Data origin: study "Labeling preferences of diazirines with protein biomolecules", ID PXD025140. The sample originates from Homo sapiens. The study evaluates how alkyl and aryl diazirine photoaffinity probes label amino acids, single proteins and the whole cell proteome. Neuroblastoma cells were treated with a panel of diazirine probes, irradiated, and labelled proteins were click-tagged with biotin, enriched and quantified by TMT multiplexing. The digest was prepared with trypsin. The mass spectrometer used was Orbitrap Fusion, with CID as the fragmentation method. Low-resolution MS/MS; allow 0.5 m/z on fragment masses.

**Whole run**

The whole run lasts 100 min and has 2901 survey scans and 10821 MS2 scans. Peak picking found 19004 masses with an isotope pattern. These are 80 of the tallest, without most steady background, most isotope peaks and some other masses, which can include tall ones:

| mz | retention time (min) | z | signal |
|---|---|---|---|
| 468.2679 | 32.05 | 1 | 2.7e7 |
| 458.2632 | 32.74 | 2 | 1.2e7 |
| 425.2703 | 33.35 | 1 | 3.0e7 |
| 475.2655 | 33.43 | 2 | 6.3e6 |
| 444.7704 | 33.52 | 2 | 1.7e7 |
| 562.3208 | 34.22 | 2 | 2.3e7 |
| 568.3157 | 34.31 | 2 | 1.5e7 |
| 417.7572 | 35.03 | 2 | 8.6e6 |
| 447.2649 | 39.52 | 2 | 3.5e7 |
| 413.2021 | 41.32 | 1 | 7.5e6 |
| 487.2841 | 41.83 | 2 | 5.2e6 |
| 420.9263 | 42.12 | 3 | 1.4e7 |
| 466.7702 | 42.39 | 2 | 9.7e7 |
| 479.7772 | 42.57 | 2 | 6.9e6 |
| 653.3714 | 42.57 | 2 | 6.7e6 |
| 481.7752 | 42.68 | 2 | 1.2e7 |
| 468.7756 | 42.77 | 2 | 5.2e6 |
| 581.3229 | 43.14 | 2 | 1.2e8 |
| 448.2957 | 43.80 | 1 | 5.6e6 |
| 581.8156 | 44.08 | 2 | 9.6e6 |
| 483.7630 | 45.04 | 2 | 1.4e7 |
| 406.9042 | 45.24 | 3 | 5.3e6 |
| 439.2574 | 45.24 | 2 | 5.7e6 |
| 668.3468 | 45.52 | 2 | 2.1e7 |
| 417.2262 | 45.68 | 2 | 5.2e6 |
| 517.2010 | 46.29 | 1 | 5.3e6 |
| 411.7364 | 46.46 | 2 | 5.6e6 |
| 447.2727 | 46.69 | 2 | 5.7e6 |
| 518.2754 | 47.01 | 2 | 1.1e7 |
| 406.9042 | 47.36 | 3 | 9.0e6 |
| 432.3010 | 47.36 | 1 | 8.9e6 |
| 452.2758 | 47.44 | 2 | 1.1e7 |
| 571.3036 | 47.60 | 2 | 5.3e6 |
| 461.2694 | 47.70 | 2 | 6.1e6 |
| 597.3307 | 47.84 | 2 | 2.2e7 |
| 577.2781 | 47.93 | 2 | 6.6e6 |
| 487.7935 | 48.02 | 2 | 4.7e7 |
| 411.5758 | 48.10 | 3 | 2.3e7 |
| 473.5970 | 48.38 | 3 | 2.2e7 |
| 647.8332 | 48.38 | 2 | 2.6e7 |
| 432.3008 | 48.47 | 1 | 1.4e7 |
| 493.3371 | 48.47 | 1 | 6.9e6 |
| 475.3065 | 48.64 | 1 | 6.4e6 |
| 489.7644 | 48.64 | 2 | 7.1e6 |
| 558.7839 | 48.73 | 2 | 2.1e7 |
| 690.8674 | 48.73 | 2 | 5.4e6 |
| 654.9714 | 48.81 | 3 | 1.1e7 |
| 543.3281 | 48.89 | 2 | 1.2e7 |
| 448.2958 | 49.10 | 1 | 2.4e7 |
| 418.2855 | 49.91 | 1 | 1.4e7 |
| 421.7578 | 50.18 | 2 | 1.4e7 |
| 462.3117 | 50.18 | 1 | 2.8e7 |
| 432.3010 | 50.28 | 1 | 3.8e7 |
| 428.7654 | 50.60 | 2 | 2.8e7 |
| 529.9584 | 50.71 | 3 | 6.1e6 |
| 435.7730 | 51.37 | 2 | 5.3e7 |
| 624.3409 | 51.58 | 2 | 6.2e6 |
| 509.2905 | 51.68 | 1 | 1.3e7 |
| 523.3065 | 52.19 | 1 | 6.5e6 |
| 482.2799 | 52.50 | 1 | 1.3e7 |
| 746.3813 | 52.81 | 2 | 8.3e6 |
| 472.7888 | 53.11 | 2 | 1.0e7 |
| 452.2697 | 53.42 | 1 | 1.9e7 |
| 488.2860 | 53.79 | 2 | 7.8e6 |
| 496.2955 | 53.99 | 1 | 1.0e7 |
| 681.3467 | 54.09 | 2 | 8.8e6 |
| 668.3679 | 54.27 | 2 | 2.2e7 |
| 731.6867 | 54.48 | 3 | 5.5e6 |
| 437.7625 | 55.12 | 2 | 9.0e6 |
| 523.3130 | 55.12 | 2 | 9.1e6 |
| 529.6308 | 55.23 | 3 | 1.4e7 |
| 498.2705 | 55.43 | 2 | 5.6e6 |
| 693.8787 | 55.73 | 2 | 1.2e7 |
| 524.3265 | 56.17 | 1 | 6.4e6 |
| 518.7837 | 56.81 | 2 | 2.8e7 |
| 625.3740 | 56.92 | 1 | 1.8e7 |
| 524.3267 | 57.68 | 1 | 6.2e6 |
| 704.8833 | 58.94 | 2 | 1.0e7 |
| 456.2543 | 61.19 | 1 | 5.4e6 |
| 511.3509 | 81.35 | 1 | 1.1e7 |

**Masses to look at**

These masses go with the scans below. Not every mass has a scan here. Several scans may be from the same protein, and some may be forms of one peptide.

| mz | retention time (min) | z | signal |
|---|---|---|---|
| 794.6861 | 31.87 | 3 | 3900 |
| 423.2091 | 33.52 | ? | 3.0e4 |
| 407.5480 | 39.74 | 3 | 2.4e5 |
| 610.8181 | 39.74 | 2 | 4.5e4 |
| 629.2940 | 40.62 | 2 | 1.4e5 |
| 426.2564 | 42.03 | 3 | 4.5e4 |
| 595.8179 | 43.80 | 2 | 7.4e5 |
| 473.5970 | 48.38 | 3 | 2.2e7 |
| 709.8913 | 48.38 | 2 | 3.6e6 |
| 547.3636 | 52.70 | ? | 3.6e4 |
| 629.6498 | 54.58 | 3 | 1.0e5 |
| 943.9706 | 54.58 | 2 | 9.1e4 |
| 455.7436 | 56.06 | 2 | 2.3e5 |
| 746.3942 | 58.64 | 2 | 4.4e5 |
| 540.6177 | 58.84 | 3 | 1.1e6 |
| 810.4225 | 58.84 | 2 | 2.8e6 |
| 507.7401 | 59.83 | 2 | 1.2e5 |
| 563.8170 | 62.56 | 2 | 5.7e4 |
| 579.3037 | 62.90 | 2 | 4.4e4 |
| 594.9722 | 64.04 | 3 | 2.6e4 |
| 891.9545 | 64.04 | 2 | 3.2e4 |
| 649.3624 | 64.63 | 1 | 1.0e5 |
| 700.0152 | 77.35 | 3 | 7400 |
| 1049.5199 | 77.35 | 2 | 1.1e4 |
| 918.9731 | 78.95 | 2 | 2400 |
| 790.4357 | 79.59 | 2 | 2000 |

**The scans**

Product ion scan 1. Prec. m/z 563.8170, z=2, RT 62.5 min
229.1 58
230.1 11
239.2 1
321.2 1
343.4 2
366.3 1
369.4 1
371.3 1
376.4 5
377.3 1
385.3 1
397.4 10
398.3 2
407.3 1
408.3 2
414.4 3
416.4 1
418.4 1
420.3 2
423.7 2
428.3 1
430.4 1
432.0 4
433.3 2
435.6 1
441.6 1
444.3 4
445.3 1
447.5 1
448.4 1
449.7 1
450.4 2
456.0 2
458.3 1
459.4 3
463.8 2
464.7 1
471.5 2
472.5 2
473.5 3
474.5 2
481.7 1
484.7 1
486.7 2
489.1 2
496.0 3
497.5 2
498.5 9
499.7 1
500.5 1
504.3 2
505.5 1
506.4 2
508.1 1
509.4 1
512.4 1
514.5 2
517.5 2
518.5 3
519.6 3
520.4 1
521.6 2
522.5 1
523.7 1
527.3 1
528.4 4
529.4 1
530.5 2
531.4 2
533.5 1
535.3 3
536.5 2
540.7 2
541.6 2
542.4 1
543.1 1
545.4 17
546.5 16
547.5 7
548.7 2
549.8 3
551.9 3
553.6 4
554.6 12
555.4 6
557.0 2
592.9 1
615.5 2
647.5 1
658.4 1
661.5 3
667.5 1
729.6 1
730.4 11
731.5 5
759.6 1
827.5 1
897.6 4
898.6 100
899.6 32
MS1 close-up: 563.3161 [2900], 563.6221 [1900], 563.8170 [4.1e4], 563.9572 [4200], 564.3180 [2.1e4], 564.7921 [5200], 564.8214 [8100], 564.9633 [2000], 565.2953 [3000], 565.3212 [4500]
Annotation:
- y2+, 229.1
- y4+, 397.4
- y4+ iso1, 398.3
- b3+, 528.4
- b3+ iso1, 529.4
- parent-H2O++, 554.6
- b5+, 730.4
- b5+ iso1, 731.5
- b7+, 898.6
- b7+ iso1, 899.6
Top candidate: (tmt)-LGQSDPAPL - probable, 95%
From: Transketolase (TKT, P29401)

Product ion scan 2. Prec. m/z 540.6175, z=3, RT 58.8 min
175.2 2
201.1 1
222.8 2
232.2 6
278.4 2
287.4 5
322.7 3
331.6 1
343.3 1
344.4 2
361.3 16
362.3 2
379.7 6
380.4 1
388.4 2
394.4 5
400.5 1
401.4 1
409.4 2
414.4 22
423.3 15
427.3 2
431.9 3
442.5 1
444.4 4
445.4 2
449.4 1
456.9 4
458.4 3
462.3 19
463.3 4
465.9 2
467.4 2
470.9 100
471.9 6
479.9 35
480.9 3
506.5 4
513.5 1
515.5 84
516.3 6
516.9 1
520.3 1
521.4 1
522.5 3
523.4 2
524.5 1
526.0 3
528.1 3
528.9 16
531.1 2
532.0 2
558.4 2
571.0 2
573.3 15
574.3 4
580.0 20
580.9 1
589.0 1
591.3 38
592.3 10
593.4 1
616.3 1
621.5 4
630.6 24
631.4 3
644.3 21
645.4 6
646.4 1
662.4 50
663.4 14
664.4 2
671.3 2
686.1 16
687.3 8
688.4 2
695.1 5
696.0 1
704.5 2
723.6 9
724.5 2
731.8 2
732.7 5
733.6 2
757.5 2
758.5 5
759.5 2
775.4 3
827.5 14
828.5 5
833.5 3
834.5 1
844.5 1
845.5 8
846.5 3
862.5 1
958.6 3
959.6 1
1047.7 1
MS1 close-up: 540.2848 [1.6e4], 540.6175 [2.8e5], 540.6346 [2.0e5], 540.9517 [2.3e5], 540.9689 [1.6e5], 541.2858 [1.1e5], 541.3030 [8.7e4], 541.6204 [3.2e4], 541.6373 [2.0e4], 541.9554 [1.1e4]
Annotation:
- y2+, 232.2
- y3+, 361.3
- y3+ iso1, 362.3
- y7++, 388.4
- b6-H2O++, 414.4
- b6++, 423.3
- y8++, 431.9
- y4+, 462.3
- y4+ iso1, 463.3
- y9++, 467.4
- b7-H2O++, 470.9
- b7++, 479.9
- b8++, 515.5
- y10++, 532.0
- b3+, 558.4
- y5-H2O+, 573.3
- b9++, 580.0
- y5+, 591.3
- y5+ iso1, 592.3
- b10++, 630.6
- y6-H2O+, 644.3
- y6+, 662.4
- y6+ iso1, 663.4
- b11-H2O++, 686.1
- b11++, 695.1
- b12++, 723.6
- b5+, 758.5
- b5+ iso1, 759.5
- y7+, 775.4
- b6-H2O+, 827.5
- b6+, 845.5
- b6+ iso1, 846.5
- b7+, 958.6
- b7+ iso1, 959.6
Top candidate: (tmt)-QSLEASLAETEGR - secure, 99%
From: Keratin, type I cytoskeletal 10 (KRT10, P13645) (or a close relative), a common contaminant

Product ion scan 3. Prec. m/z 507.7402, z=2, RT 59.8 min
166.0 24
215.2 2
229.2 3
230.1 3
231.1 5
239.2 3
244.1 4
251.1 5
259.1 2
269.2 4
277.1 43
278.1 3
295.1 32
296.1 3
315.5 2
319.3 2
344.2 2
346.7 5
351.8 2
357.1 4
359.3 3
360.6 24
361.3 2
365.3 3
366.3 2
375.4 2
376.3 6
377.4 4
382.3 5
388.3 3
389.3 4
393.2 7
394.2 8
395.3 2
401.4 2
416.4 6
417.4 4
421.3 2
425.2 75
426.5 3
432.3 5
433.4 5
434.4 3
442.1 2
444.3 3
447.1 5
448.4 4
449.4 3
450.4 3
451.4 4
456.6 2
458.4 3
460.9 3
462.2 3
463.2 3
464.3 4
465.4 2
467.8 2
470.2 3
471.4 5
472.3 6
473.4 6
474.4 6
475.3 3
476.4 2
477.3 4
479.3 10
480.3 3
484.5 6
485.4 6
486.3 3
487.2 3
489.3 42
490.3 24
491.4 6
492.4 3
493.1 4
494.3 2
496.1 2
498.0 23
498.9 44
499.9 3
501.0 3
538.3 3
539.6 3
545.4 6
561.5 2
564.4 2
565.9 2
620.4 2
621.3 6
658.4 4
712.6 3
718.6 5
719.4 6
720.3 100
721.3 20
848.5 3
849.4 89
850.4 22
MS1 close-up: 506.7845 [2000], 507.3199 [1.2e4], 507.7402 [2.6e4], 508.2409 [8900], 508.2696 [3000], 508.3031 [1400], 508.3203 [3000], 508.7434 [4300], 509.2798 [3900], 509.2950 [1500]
Annotation:
- y1+, 166.0
- y2-H2O+, 277.1
- y2+, 295.1
- y3+, 394.2
- y3+ iso1, 395.3
- parent-H2O++, 498.9
- y5+, 538.3
- b4+, 621.3
- b5+, 720.3
- b5+ iso1, 721.3
- b6+, 849.4
- b6+ iso1, 850.4
Top candidate: (tmt)-SC(cam)SGVEF - probable, 95%
From: Non-selective voltage-gated ion channel VDAC2 (VDAC2, P45880) (or a close relative)

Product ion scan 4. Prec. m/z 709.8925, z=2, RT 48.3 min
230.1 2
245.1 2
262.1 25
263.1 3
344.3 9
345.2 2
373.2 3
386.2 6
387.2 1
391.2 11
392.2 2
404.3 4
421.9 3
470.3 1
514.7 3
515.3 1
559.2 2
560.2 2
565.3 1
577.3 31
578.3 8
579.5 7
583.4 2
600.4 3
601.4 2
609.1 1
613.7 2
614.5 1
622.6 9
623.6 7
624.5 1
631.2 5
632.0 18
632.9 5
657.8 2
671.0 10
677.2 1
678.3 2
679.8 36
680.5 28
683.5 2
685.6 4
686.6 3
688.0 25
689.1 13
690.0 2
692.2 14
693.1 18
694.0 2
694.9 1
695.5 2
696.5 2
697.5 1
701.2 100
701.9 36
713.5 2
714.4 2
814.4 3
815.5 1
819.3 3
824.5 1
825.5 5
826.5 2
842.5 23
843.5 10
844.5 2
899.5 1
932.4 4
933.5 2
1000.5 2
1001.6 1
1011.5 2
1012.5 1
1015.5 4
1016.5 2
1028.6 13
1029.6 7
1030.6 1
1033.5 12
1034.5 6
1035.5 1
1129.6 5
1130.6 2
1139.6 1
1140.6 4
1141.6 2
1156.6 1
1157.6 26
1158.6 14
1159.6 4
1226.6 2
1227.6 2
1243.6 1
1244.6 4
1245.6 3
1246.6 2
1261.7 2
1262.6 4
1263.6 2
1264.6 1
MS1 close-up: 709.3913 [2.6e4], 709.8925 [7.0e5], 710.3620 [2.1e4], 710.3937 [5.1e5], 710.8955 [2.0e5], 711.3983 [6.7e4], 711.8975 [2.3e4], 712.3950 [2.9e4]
Annotation:
- y2+, 262.1
- y3-H2O+, 373.2
- b1+, 386.2
- b1+ iso1, 387.2
- y3+, 391.2
- y3+ iso1, 392.2
- y5+, 577.3
- y5+ iso1, 578.3
- b3+, 600.4
- b4-H2O+, 695.5
- b4-NH3+, 696.5
- parent-H2O++, 701.2
- b4+, 713.5
- y7+, 819.3
- b5-NH3+, 825.5
- b5-NH3+ iso1, 826.5
- b5+, 842.5
- b5+ iso1, 843.5
- y8+, 932.4
- y8+ iso1, 933.5
- a7+, 1000.5
- b7-NH3+, 1011.5
- b7-NH3+ iso1, 1012.5
- y9-H2O+, 1015.5
- b7+, 1028.6
- b7+ iso1, 1029.6
- y9+, 1033.5
- y9+ iso1, 1034.5
- a8+, 1129.6
- b8-NH3+, 1140.6
- b8-NH3+ iso1, 1141.6
- b8+, 1157.6
- b8+ iso1, 1158.6
- b9+, 1244.6
- b9+ iso1, 1245.6
Top candidate: (tmt)-RTLLEGEESR - secure, 99%
From: Keratin, type II cytoskeletal 1 (KRT1, P04264) (or a close relative), a common contaminant

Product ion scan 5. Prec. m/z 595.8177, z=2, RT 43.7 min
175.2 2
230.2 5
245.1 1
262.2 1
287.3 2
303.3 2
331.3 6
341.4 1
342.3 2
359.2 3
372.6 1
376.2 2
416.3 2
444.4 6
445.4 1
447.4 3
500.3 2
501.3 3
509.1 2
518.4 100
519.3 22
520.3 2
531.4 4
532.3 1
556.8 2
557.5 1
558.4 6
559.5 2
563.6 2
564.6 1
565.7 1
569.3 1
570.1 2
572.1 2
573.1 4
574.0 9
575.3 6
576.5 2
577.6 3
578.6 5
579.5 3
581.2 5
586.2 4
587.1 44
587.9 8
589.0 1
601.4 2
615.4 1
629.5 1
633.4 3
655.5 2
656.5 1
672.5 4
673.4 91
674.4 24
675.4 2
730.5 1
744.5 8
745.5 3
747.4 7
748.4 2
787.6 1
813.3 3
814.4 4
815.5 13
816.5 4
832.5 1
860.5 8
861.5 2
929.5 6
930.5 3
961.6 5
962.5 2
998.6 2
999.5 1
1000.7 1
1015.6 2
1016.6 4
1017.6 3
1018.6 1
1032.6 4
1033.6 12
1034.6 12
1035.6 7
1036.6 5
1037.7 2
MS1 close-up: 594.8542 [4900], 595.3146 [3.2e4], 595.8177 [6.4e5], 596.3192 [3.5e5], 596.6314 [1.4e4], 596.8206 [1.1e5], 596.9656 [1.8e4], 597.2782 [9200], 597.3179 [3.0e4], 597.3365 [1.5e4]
Annotation:
- b1+, 331.3
- y3-NH3+, 359.2
- y3+, 376.2
- b2+, 444.4
- b2+ iso1, 445.4
- y5-H2O+, 500.3
- y5-NH3+, 501.3
- y5+, 518.4
- y5+ iso1, 519.3
- b3+, 558.4
- b3+ iso1, 559.5
- parent-H2O++, 587.1
- y6+, 633.4
- b4+, 673.4
- b4+ iso1, 674.4
- b5+, 744.5
- b5+ iso1, 745.5
- y7+, 747.4
- y7+ iso1, 748.4
- b6+, 815.5
- b6+ iso1, 816.5
- y8+, 860.5
- y8+ iso1, 861.5
- b7+, 929.5
- b7+ iso1, 930.5
- b8-H2O+, 998.6
- b8+, 1016.6
- b8+ iso1, 1017.6
Top candidate: (tmt)-TLNDAANSR - secure, 99%
From: Leucine-rich PPR motif-containing protein, mitochondrial (LRPPRC, P42704)

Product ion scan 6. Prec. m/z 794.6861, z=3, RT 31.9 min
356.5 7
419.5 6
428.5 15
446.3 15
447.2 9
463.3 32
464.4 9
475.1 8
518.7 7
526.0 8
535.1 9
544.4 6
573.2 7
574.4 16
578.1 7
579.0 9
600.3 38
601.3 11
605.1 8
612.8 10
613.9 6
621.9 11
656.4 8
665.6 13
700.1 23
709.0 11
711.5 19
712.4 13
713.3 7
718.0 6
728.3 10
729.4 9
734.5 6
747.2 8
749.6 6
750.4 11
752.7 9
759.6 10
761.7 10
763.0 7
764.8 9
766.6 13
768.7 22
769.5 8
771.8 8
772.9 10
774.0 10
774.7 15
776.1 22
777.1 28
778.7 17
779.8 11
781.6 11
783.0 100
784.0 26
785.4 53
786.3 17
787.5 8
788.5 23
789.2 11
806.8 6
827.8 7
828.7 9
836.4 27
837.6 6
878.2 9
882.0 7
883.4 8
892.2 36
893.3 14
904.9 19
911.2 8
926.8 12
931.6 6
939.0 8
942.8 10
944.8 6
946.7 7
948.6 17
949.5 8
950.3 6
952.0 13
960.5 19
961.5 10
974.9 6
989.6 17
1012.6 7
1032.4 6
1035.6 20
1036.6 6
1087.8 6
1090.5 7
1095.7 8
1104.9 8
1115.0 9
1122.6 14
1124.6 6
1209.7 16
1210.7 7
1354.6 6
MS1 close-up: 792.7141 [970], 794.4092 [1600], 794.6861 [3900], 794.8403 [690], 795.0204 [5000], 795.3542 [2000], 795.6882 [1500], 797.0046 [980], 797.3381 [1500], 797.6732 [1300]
Annotation:
- b6++, 428.5
- b2+, 446.3
- y5+, 463.3
- y5+ iso1, 464.4
- b3+, 574.4
- y6+, 600.3
- y6+ iso1, 601.3
- b11-H2O++, 621.9
- b13-H2O++, 709.0
- b4+, 711.5
- b13++, 718.0
- y7+, 728.3
- b5-H2O+, 750.4
- y8+, 785.4
- y8+ iso1, 786.3
- y18++, 836.4
- b16++, 892.2
- y9-NH3+, 931.6
- y9+, 948.6
- y9+ iso1, 949.5
- b8-NH3+, 1012.6
- y10+, 1035.6
- y10+ iso1, 1036.6
- b21-H2O++, 1095.7
- y11+, 1122.6
- y12+, 1209.7
- y12+ iso1, 1210.7
Top candidate: (tmt)-SEQHGSSSGSSSSYGQHGSGSR - secure, 99%
From: Hornerin (HRNR, Q86YZ3), a common contaminant

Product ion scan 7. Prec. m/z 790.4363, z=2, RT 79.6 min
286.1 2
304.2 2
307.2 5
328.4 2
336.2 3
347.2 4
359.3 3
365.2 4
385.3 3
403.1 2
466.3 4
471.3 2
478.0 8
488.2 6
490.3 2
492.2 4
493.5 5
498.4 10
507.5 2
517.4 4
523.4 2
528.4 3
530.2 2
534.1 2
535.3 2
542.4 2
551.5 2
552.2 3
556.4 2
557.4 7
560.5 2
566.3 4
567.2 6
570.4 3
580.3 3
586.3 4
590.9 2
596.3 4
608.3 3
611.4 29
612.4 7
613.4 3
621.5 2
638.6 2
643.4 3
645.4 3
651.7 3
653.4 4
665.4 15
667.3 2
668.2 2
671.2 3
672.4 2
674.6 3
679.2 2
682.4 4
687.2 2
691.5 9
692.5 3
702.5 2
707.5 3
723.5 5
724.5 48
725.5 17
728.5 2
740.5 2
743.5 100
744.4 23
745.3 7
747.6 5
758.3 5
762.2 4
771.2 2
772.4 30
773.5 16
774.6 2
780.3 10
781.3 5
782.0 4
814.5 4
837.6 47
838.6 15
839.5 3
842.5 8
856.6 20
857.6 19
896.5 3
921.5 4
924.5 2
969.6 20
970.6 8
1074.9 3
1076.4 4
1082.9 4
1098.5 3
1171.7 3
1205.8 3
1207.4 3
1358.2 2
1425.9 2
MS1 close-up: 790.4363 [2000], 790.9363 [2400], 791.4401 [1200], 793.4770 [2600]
Annotation:
- y2+, 304.2
- b4+, 385.3
- b5+, 498.4
- y5+, 517.4
- b6+, 611.4
- b6+ iso1, 612.4
- b7+, 724.5
- b7+ iso1, 725.5
- y7+, 743.5
- y7+ iso1, 744.4
- b8+, 837.6
- b8+ iso1, 838.6
- y8+, 856.6
- y9+, 969.6
- y9+ iso1, 970.6
- b12+, 1205.8
Top candidate: (ac)-AEAALLLLPEAAAER - probable, 85%
From: Conserved oligomeric Golgi complex subunit 3 (COG3, Q96JB2)

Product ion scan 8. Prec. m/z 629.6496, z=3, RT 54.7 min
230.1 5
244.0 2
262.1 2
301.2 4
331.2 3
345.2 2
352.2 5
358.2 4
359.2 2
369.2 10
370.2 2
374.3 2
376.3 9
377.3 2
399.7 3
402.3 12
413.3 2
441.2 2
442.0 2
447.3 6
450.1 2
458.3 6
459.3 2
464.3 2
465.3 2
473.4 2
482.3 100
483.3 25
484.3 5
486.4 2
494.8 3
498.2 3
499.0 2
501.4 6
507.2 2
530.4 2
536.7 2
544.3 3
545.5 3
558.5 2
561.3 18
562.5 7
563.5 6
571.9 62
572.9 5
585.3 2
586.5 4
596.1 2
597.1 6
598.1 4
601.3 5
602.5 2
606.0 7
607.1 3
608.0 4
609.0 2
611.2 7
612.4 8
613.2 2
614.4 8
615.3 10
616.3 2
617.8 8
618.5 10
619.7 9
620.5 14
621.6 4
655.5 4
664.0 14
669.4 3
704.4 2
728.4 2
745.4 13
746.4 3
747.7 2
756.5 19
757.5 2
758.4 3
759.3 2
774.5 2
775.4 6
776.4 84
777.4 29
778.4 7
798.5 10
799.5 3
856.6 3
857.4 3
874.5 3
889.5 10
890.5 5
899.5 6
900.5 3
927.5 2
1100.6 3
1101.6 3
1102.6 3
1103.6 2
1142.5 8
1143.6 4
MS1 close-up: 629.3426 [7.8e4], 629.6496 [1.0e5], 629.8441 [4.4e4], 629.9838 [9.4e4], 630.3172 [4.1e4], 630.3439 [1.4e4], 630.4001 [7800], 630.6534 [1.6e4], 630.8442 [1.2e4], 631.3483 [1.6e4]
Annotation:
- y3-H2O+, 358.2
- y3+, 376.3
- y3+ iso1, 377.3
- y4+, 447.3
- b2+, 458.3
- b2+ iso1, 459.3
- y9++, 494.8
- y5-NH3+, 544.3
- y10++, 545.5
- y5+, 561.3
- y5+ iso1, 562.5
- b8++, 571.9
- y6-H2O+, 614.4
- y6-NH3+, 615.3
- y6-NH3+ iso1, 616.3
- b10++, 664.0
- b4+, 669.4
- y7+, 745.4
- y7+ iso1, 746.4
- b12++, 756.5
- b5+, 798.5
- b5+ iso1, 799.5
- y8+, 874.5
- b6+, 899.5
- b6+ iso1, 900.5
- b8+, 1142.5
- b8+ iso1, 1143.6
Top candidate: (tmt)-LDPNETNEIANANSR - probable, 90%
From: Large ribosomal subunit protein eL19 (RPL19, P84098)

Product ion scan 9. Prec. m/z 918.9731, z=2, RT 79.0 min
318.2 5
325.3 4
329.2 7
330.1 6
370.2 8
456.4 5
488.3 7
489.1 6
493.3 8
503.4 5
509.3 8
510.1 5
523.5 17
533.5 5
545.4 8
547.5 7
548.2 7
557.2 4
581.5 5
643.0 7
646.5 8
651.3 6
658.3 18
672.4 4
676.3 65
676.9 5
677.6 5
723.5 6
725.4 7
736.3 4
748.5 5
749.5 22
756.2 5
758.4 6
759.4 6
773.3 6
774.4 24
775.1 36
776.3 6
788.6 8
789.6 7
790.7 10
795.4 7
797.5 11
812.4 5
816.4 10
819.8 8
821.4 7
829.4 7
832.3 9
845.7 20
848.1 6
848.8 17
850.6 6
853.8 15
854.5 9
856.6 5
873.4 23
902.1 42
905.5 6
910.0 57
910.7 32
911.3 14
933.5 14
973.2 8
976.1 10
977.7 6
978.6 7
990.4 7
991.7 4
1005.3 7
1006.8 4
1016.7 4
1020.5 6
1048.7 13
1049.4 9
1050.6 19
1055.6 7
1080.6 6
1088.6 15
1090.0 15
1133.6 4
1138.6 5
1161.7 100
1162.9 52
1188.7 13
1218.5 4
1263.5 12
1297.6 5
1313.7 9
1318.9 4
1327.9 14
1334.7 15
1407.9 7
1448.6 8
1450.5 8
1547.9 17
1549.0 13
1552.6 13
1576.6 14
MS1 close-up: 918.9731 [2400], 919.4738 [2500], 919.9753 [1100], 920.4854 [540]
Annotation:
- b3+, 503.4
- y7-H2O+, 658.3
- y7+, 676.3
- b5+, 749.5
- parent-H2O++, 910.0
- b8+, 1048.7
- y11+, 1088.6
- b9+, 1161.7
- y13+, 1334.7
- b13+, 1547.9
- b13+ iso1, 1549.0
Top candidate: (tmt)-SADFVVEAIGDDVGTL - secure, 99%
From: Filamin-A (FLNA, P21333)

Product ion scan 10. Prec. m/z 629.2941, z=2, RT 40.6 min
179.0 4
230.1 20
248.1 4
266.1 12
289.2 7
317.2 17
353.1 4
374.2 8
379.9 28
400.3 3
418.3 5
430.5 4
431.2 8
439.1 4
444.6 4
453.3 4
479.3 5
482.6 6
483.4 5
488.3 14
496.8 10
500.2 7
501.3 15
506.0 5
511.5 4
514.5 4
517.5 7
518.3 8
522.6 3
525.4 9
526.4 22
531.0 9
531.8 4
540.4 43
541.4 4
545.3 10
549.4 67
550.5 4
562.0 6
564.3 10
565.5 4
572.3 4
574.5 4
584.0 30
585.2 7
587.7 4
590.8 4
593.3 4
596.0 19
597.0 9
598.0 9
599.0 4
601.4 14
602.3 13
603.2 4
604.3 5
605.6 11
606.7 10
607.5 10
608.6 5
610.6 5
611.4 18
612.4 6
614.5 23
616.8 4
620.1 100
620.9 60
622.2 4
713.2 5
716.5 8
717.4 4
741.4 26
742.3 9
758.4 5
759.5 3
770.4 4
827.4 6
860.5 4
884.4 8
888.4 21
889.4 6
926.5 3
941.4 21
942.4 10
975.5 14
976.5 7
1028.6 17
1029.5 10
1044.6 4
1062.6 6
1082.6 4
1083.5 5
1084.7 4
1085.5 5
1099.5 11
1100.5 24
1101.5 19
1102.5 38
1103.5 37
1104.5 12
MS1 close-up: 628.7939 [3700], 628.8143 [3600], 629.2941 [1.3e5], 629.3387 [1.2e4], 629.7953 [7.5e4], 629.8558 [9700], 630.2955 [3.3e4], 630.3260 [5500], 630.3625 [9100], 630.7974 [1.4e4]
Annotation:
- y1+, 179.0
- y2-H2O+, 248.1
- y2+, 266.1
- a1+, 289.2
- b1+, 317.2
- y3+, 353.1
- b2+, 374.2
- b7++, 379.9
- b3+, 431.2
- b4+, 488.3
- y4+, 500.2
- b10++, 540.4
- b5+, 545.3
- parent-H2O++, 620.1
- y6+, 713.2
- b7-NH3+, 741.4
- b7-NH3+ iso1, 742.3
- b7+, 758.4
- y7+, 770.4
- y8+, 827.4
- y9+, 884.4
- b8-NH3+, 888.4
- b8-NH3+ iso1, 889.4
- y10+, 941.4
- y10+ iso1, 942.4
- b9-NH3+, 975.5
- b9-NH3+ iso1, 976.5
- b10-NH3+, 1062.6
Top candidate: (tmt)-SGGGGGRFSSC(cam) - secure, 99%
From: Keratin, type II cytoskeletal 1 (KRT1, P04264) (or a close relative), a common contaminant

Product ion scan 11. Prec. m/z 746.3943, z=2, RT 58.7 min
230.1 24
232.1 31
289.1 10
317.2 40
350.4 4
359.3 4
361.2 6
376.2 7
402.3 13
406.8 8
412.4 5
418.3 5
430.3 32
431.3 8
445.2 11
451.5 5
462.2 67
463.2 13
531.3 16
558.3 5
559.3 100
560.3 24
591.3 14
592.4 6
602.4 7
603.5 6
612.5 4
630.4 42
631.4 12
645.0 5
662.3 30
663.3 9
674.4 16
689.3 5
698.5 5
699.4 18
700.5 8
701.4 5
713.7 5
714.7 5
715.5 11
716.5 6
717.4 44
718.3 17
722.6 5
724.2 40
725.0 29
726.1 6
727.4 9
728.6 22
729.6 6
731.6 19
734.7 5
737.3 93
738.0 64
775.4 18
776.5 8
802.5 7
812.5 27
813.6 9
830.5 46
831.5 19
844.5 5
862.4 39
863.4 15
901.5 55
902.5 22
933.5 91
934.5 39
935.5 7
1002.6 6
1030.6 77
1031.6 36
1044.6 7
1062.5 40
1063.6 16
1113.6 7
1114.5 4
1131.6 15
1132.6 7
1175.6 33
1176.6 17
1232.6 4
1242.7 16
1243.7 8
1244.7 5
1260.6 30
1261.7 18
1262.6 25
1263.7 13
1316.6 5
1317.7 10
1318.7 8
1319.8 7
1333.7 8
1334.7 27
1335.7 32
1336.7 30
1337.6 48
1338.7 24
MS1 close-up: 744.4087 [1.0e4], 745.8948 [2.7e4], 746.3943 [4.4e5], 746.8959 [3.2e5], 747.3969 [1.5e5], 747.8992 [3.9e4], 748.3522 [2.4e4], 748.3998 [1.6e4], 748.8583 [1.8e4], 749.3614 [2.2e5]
Compared with scan 2, this peptide measures about 128.06 Da lighter. Recurring here: that scan's y2+, y3+, y4+, y5+, y6+ and y7+. Shifted by that mass: that scan's b3+ to 430.3 (b2+ here), b5+ to 630.4 (b4+ here), b6+ to 717.4 (b5+ here), b7+ to 830.5 (b6+ here).
Annotation:
- y2+, 232.1
- a1+, 289.1
- b1+, 317.2
- y3+, 361.2
- a2+, 402.3
- b2-H2O+, 412.4
- b2+, 430.3
- b2+ iso1, 431.3
- y4-NH3+, 445.2
- y4+, 462.2
- y4+ iso1, 463.2
- a3+, 531.3
- b3+, 559.3
- b3+ iso1, 560.3
- y5+, 591.3
- y5+ iso1, 592.4
- a4+, 602.4
- b4+, 630.4
- b4+ iso1, 631.4
- y6+, 662.3
- y6+ iso1, 663.3
- b5-H2O+, 699.4
- b5-H2O+ iso1, 700.5
- b5+, 717.4
- b5+ iso1, 718.3
- parent-H2O++, 737.3
- y7+, 775.4
- y7+ iso1, 776.5
- a6+, 802.5
- b6-H2O+, 812.5
- b6-H2O+ iso1, 813.6
- b6+, 830.5
- b6+ iso1, 831.5
- y8-H2O+, 844.5
- y8+, 862.4
- y8+ iso1, 863.4
- b7+, 901.5
- b7+ iso1, 902.5
- y9+, 933.5
- y9+ iso1, 934.5
- a8+, 1002.6
- b8+, 1030.6
- b8+ iso1, 1031.6
- y10-H2O+, 1044.6
- y10+, 1062.5
- y10+ iso1, 1063.6
- b9-H2O+, 1113.6
- b9-H2O+ iso1, 1114.5
- b9+, 1131.6
- b9+ iso1, 1132.6
- y11+, 1175.6
- y11+ iso1, 1176.6
- b10-H2O+, 1242.7
- b10-H2O+ iso1, 1243.7
- b10+, 1260.6
- b10+ iso1, 1261.7
- b11+, 1317.7
- b11+ iso1, 1318.7
Top candidate: (tmt)-SLEASLAETEGR - secure, 99%
From: Keratin, type I cytoskeletal 10 (KRT10, P13645) (or a close relative), a common contaminant

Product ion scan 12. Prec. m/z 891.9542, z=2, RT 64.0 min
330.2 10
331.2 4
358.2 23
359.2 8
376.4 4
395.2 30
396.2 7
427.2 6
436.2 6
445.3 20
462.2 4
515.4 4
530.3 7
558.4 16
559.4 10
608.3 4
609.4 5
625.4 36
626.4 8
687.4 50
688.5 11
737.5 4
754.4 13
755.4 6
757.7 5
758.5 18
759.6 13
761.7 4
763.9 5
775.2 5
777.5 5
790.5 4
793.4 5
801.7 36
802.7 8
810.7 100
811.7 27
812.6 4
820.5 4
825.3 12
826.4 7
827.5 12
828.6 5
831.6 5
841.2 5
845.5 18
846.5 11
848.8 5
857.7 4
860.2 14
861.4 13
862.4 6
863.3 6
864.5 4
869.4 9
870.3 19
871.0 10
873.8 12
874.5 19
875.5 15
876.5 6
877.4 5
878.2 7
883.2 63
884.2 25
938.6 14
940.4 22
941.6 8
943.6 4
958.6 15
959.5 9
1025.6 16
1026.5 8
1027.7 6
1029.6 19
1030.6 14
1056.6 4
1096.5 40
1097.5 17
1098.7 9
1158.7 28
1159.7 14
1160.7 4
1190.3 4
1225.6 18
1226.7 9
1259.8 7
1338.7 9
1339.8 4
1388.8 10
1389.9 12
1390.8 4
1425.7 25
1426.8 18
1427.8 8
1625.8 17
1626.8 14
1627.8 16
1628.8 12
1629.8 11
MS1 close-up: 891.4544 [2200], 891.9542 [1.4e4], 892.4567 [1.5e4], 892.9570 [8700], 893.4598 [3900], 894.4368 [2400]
Compared with scan 2, the neutral mass is about 163.06 Da heavier. Shared peaks include that scan's b3+, b5+, b6+ and b7+. Moved by the same mass: scan 2's y2+ to 395.2 (y3+ here), y4+ to 625.4 (y5+ here), y5+ to 754.4 (y6+ here), y6+ to 825.3 (y7+ here), y7+ to 938.6 (y8+ here).
Annotation:
- a1+, 330.2
- b1+, 358.2
- b1+ iso1, 359.2
- y3+, 395.2
- y3+ iso1, 396.2
- b2-H2O+, 427.2
- b2+, 445.3
- a3+, 530.3
- b3+, 558.4
- y5-NH3+, 608.3
- y5+, 625.4
- y5+ iso1, 626.4
- b4+, 687.4
- b4+ iso1, 688.5
- y6+, 754.4
- y6+ iso1, 755.4
- b5+, 758.5
- b13++, 801.7
- y7+, 825.3
- y7+ iso1, 826.4
- b6-H2O+, 827.5
- b6+, 845.5
- b6+ iso1, 846.5
- parent-H2O++, 883.2
- y8+, 938.6
- b7+, 958.6
- b7+ iso1, 959.5
- y9+, 1025.6
- y9+ iso1, 1026.5
- b8+, 1029.6
- b8+ iso1, 1030.6
- y10+, 1096.5
- y10+ iso1, 1097.5
- b9+, 1158.7
- b9+ iso1, 1159.7
- y11+, 1225.6
- y11+ iso1, 1226.7
- b10+, 1259.8
- y12+, 1338.7
- y12+ iso1, 1339.8
- b11+, 1388.8
- y13+, 1425.7
- y13+ iso1, 1426.8
Top candidate: (tmt)-QSLEASLAETEGRY - secure, 99%
From: Keratin, type I cytoskeletal 10 (KRT10, P13645) (or a close relative), a common contaminant

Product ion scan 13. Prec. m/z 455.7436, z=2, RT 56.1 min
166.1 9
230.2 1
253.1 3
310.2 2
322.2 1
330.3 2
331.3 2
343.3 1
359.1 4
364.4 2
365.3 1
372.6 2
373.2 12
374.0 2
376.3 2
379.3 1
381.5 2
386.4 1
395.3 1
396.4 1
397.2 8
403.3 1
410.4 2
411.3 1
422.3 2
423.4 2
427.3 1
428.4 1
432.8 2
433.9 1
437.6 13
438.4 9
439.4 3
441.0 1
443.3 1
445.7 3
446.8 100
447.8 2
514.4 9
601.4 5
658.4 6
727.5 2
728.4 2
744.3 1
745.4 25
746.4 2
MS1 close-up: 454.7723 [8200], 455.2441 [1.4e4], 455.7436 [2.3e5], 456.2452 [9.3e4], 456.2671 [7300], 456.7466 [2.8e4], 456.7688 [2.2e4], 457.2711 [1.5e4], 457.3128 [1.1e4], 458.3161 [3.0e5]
Annotation:
- y1+, 166.1
- y2+, 253.1
- y3+, 310.2
- y4+, 397.2
- parent-H2O++, 446.8
- b4+, 514.4
- b5+, 601.4
- b6+, 658.4
- b7-H2O+, 727.5
- b7+, 745.4
- b7+ iso1, 746.4
Top candidate: (tmt)-GVGASGSF - secure, 99%
From: Histone H1.0 (H1-0, P07305)

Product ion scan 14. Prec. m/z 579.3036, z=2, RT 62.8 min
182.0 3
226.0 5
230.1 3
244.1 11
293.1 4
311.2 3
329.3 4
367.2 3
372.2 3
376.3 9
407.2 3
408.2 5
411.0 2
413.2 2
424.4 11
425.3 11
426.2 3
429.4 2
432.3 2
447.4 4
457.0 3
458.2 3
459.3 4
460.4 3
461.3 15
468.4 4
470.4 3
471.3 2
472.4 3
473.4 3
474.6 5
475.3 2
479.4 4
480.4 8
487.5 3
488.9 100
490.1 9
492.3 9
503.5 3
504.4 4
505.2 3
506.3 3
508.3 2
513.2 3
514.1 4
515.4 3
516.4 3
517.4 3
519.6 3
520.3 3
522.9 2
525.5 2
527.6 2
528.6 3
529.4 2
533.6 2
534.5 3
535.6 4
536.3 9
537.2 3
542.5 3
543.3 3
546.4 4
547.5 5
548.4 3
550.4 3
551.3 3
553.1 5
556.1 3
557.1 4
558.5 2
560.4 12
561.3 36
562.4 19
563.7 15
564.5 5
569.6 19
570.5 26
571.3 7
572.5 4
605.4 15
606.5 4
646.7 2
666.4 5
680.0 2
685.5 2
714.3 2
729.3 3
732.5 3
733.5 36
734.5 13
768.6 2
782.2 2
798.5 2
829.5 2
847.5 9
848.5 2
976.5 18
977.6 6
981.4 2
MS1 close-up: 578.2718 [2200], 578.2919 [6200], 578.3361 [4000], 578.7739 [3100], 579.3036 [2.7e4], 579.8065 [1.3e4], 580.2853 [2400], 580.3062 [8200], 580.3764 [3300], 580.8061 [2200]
Annotation:
- y2+, 311.2
- b1+, 329.3
- y3-NH3+, 408.2
- b2+, 492.3
- y4-NH3+, 536.3
- y4-NH3+ iso1, 537.2
- parent-H2O++, 570.5
- b3+, 605.4
- b3+ iso1, 606.5
- y5+, 666.4
- b4+, 733.5
- b4+ iso1, 734.5
- b5+, 847.5
- b5+ iso1, 848.5
- b6+, 976.5
- b6+ iso1, 977.6
Top candidate: (tmt)-VYLQNEY - secure, 99%
From: Leucine-rich PPR motif-containing protein, mitochondrial (LRPPRC, P42704)

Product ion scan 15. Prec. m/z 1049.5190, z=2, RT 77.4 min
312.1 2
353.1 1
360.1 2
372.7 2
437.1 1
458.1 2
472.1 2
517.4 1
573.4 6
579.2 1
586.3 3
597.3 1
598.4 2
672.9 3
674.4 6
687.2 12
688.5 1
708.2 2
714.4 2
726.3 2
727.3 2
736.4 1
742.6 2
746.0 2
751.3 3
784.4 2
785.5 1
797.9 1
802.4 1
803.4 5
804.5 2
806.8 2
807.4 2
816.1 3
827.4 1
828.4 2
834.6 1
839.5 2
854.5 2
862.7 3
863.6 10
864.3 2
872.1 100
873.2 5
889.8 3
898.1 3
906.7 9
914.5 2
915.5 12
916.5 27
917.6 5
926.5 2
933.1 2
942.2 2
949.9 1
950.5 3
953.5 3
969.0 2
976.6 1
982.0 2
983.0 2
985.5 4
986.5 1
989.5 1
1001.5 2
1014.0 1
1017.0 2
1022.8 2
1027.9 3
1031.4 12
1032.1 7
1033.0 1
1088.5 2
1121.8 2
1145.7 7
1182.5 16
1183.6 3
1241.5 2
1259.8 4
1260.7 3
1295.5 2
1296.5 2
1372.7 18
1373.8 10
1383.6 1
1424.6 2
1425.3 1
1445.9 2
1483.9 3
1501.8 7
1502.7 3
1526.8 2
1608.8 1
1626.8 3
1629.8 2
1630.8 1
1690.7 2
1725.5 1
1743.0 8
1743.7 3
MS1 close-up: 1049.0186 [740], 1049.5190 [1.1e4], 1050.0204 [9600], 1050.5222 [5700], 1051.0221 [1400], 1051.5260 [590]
Annotation:
- b3+, 573.4
- b4+, 674.4
- y6+, 726.3
- b5+, 803.4
- b5+ iso1, 804.5
- b13++, 872.1
- b6+, 916.5
- b6+ iso1, 917.6
- y8+, 953.5
- b7+, 1031.4
- b8+, 1145.7
- y10+, 1182.5
- y10+ iso1, 1183.6
- b9-H2O+, 1241.5
- b9+, 1259.8
- b9+ iso1, 1260.7
- y11+, 1295.5
- y11+ iso1, 1296.5
- b10+, 1372.7
- b10+ iso1, 1373.8
- b11-H2O+, 1483.9
- b11+, 1501.8
- b11+ iso1, 1502.7
- y14+, 1626.8
- b13+, 1743.0
Top candidate: (tmt)-ELTTEIDNNIEQISSY - secure, 99%
From: Keratin, type I cytoskeletal 10 (KRT10, P13645) (or a close relative), a common contaminant

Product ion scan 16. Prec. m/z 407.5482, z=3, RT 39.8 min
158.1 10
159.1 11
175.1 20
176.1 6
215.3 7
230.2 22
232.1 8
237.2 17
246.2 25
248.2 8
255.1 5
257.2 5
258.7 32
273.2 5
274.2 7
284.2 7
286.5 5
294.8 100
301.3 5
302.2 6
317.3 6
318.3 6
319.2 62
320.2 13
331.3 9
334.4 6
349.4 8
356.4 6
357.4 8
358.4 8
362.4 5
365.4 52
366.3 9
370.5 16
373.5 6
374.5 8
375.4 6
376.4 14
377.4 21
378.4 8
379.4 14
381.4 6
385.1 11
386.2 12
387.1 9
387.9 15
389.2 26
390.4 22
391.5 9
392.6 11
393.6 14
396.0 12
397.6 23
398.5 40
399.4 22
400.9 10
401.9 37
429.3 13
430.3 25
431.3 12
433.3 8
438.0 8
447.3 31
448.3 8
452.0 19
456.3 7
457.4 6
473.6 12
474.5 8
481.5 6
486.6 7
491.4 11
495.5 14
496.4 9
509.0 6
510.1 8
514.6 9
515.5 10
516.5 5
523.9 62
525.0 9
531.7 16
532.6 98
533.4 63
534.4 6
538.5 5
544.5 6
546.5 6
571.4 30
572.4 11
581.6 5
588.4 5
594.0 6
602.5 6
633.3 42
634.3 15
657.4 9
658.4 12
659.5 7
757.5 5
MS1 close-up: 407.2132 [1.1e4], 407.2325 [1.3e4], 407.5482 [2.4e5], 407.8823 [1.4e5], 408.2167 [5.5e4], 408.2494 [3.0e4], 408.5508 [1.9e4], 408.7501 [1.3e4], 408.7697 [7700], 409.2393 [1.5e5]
Annotation:
- y1-NH3+, 158.1
- W immonium, 159.1
- y1+, 175.1
- y2+, 232.1
- b2++, 237.2
- b3++, 294.8
- y3+, 319.2
- b4++, 387.9
- parent-H2O+++, 401.9
- y4+, 447.3
- y4+ iso1, 448.3
- b5++, 452.0
- b6++, 495.5
- b7++, 523.9
- b3-NH3+, 571.4
- b3-NH3+ iso1, 572.4
- b3+, 588.4
- y5+, 633.3
- y5+ iso1, 634.3
Top candidate: (tmt)-SRDWQSGR - secure, 99%
From: Filamin-A (FLNA, P21333)

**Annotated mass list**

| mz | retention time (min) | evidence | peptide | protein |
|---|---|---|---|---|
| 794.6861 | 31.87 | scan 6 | (tmt)-SEQHGSSSGSSSSYGQHGSGSR | HRNR, a contaminant |
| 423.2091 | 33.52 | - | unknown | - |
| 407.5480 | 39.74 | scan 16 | (tmt)-SRDWQSGR | FLNA |
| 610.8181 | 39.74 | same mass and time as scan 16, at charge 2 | (tmt)-SRDWQSGR | FLNA |
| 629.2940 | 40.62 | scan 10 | (tmt)-SGGGGGRFSSC(cam) | KRT1 (or a close relative), a contaminant |
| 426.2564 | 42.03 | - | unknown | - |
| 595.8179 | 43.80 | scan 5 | (tmt)-TLNDAANSR | LRPPRC |
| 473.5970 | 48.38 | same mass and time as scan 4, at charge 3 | (tmt)-RTLLEGEESR | KRT1 (or a close relative), a contaminant |
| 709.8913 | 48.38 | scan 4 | (tmt)-RTLLEGEESR | KRT1 (or a close relative), a contaminant |
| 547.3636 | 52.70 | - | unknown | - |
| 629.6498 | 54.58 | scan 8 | (tmt)-LDPNETNEIANANSR | RPL19 |
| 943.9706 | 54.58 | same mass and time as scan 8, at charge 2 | (tmt)-LDPNETNEIANANSR | RPL19 |
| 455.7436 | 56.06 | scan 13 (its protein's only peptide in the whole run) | (tmt)-GVGASGSF | H1-0 (rests on one peptide) |
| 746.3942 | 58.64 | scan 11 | (tmt)-SLEASLAETEGR | KRT10 (or a close relative), a contaminant |
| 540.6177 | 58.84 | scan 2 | (tmt)-QSLEASLAETEGR | KRT10 (or a close relative), a contaminant |
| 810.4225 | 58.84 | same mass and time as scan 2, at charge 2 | (tmt)-QSLEASLAETEGR | KRT10 (or a close relative), a contaminant |
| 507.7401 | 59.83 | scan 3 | (tmt)-SC(cam)SGVEF | VDAC2 (or a close relative) |
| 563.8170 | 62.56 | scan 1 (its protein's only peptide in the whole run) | (tmt)-LGQSDPAPL | TKT (rests on one peptide) |
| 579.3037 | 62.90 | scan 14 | (tmt)-VYLQNEY | LRPPRC |
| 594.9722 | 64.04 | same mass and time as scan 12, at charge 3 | (tmt)-QSLEASLAETEGRY | KRT10 (or a close relative), a contaminant |
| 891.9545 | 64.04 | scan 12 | (tmt)-QSLEASLAETEGRY | KRT10 (or a close relative), a contaminant |
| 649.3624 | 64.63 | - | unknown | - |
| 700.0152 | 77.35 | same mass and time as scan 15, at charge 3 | (tmt)-ELTTEIDNNIEQISSY | KRT10 (or a close relative), a contaminant |
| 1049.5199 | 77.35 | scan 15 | (tmt)-ELTTEIDNNIEQISSY | KRT10 (or a close relative), a contaminant |
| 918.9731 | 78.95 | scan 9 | (tmt)-SADFVVEAIGDDVGTL | FLNA |
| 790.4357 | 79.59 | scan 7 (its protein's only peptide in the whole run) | (ac)-AEAALLLLPEAAAER | COG3 (rests on one peptide) |

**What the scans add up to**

- Scans 2, 11, 12 and 15: 4 peptides of Keratin, type I cytoskeletal 10 (KRT10, P13645), a common contaminant. These scans cover residues 346-361 and 387-400 of its 584 residues.
- Scans 4 and 10: 2 peptides of Keratin, type II cytoskeletal 1 (KRT1, P04264), a common contaminant. These scans cover residues 39-49 and 483-492 of its 644 residues.
- Scans 5 and 14: 2 peptides of Leucine-rich PPR motif-containing protein, mitochondrial (LRPPRC, P42704). These scans cover residues 171-177 and 1101-1109 of its 1394 residues.
- Scans 9 and 16: 2 peptides of Filamin-A (FLNA, P21333). These scans cover residues 189-196 and 594-609 of its 2647 residues.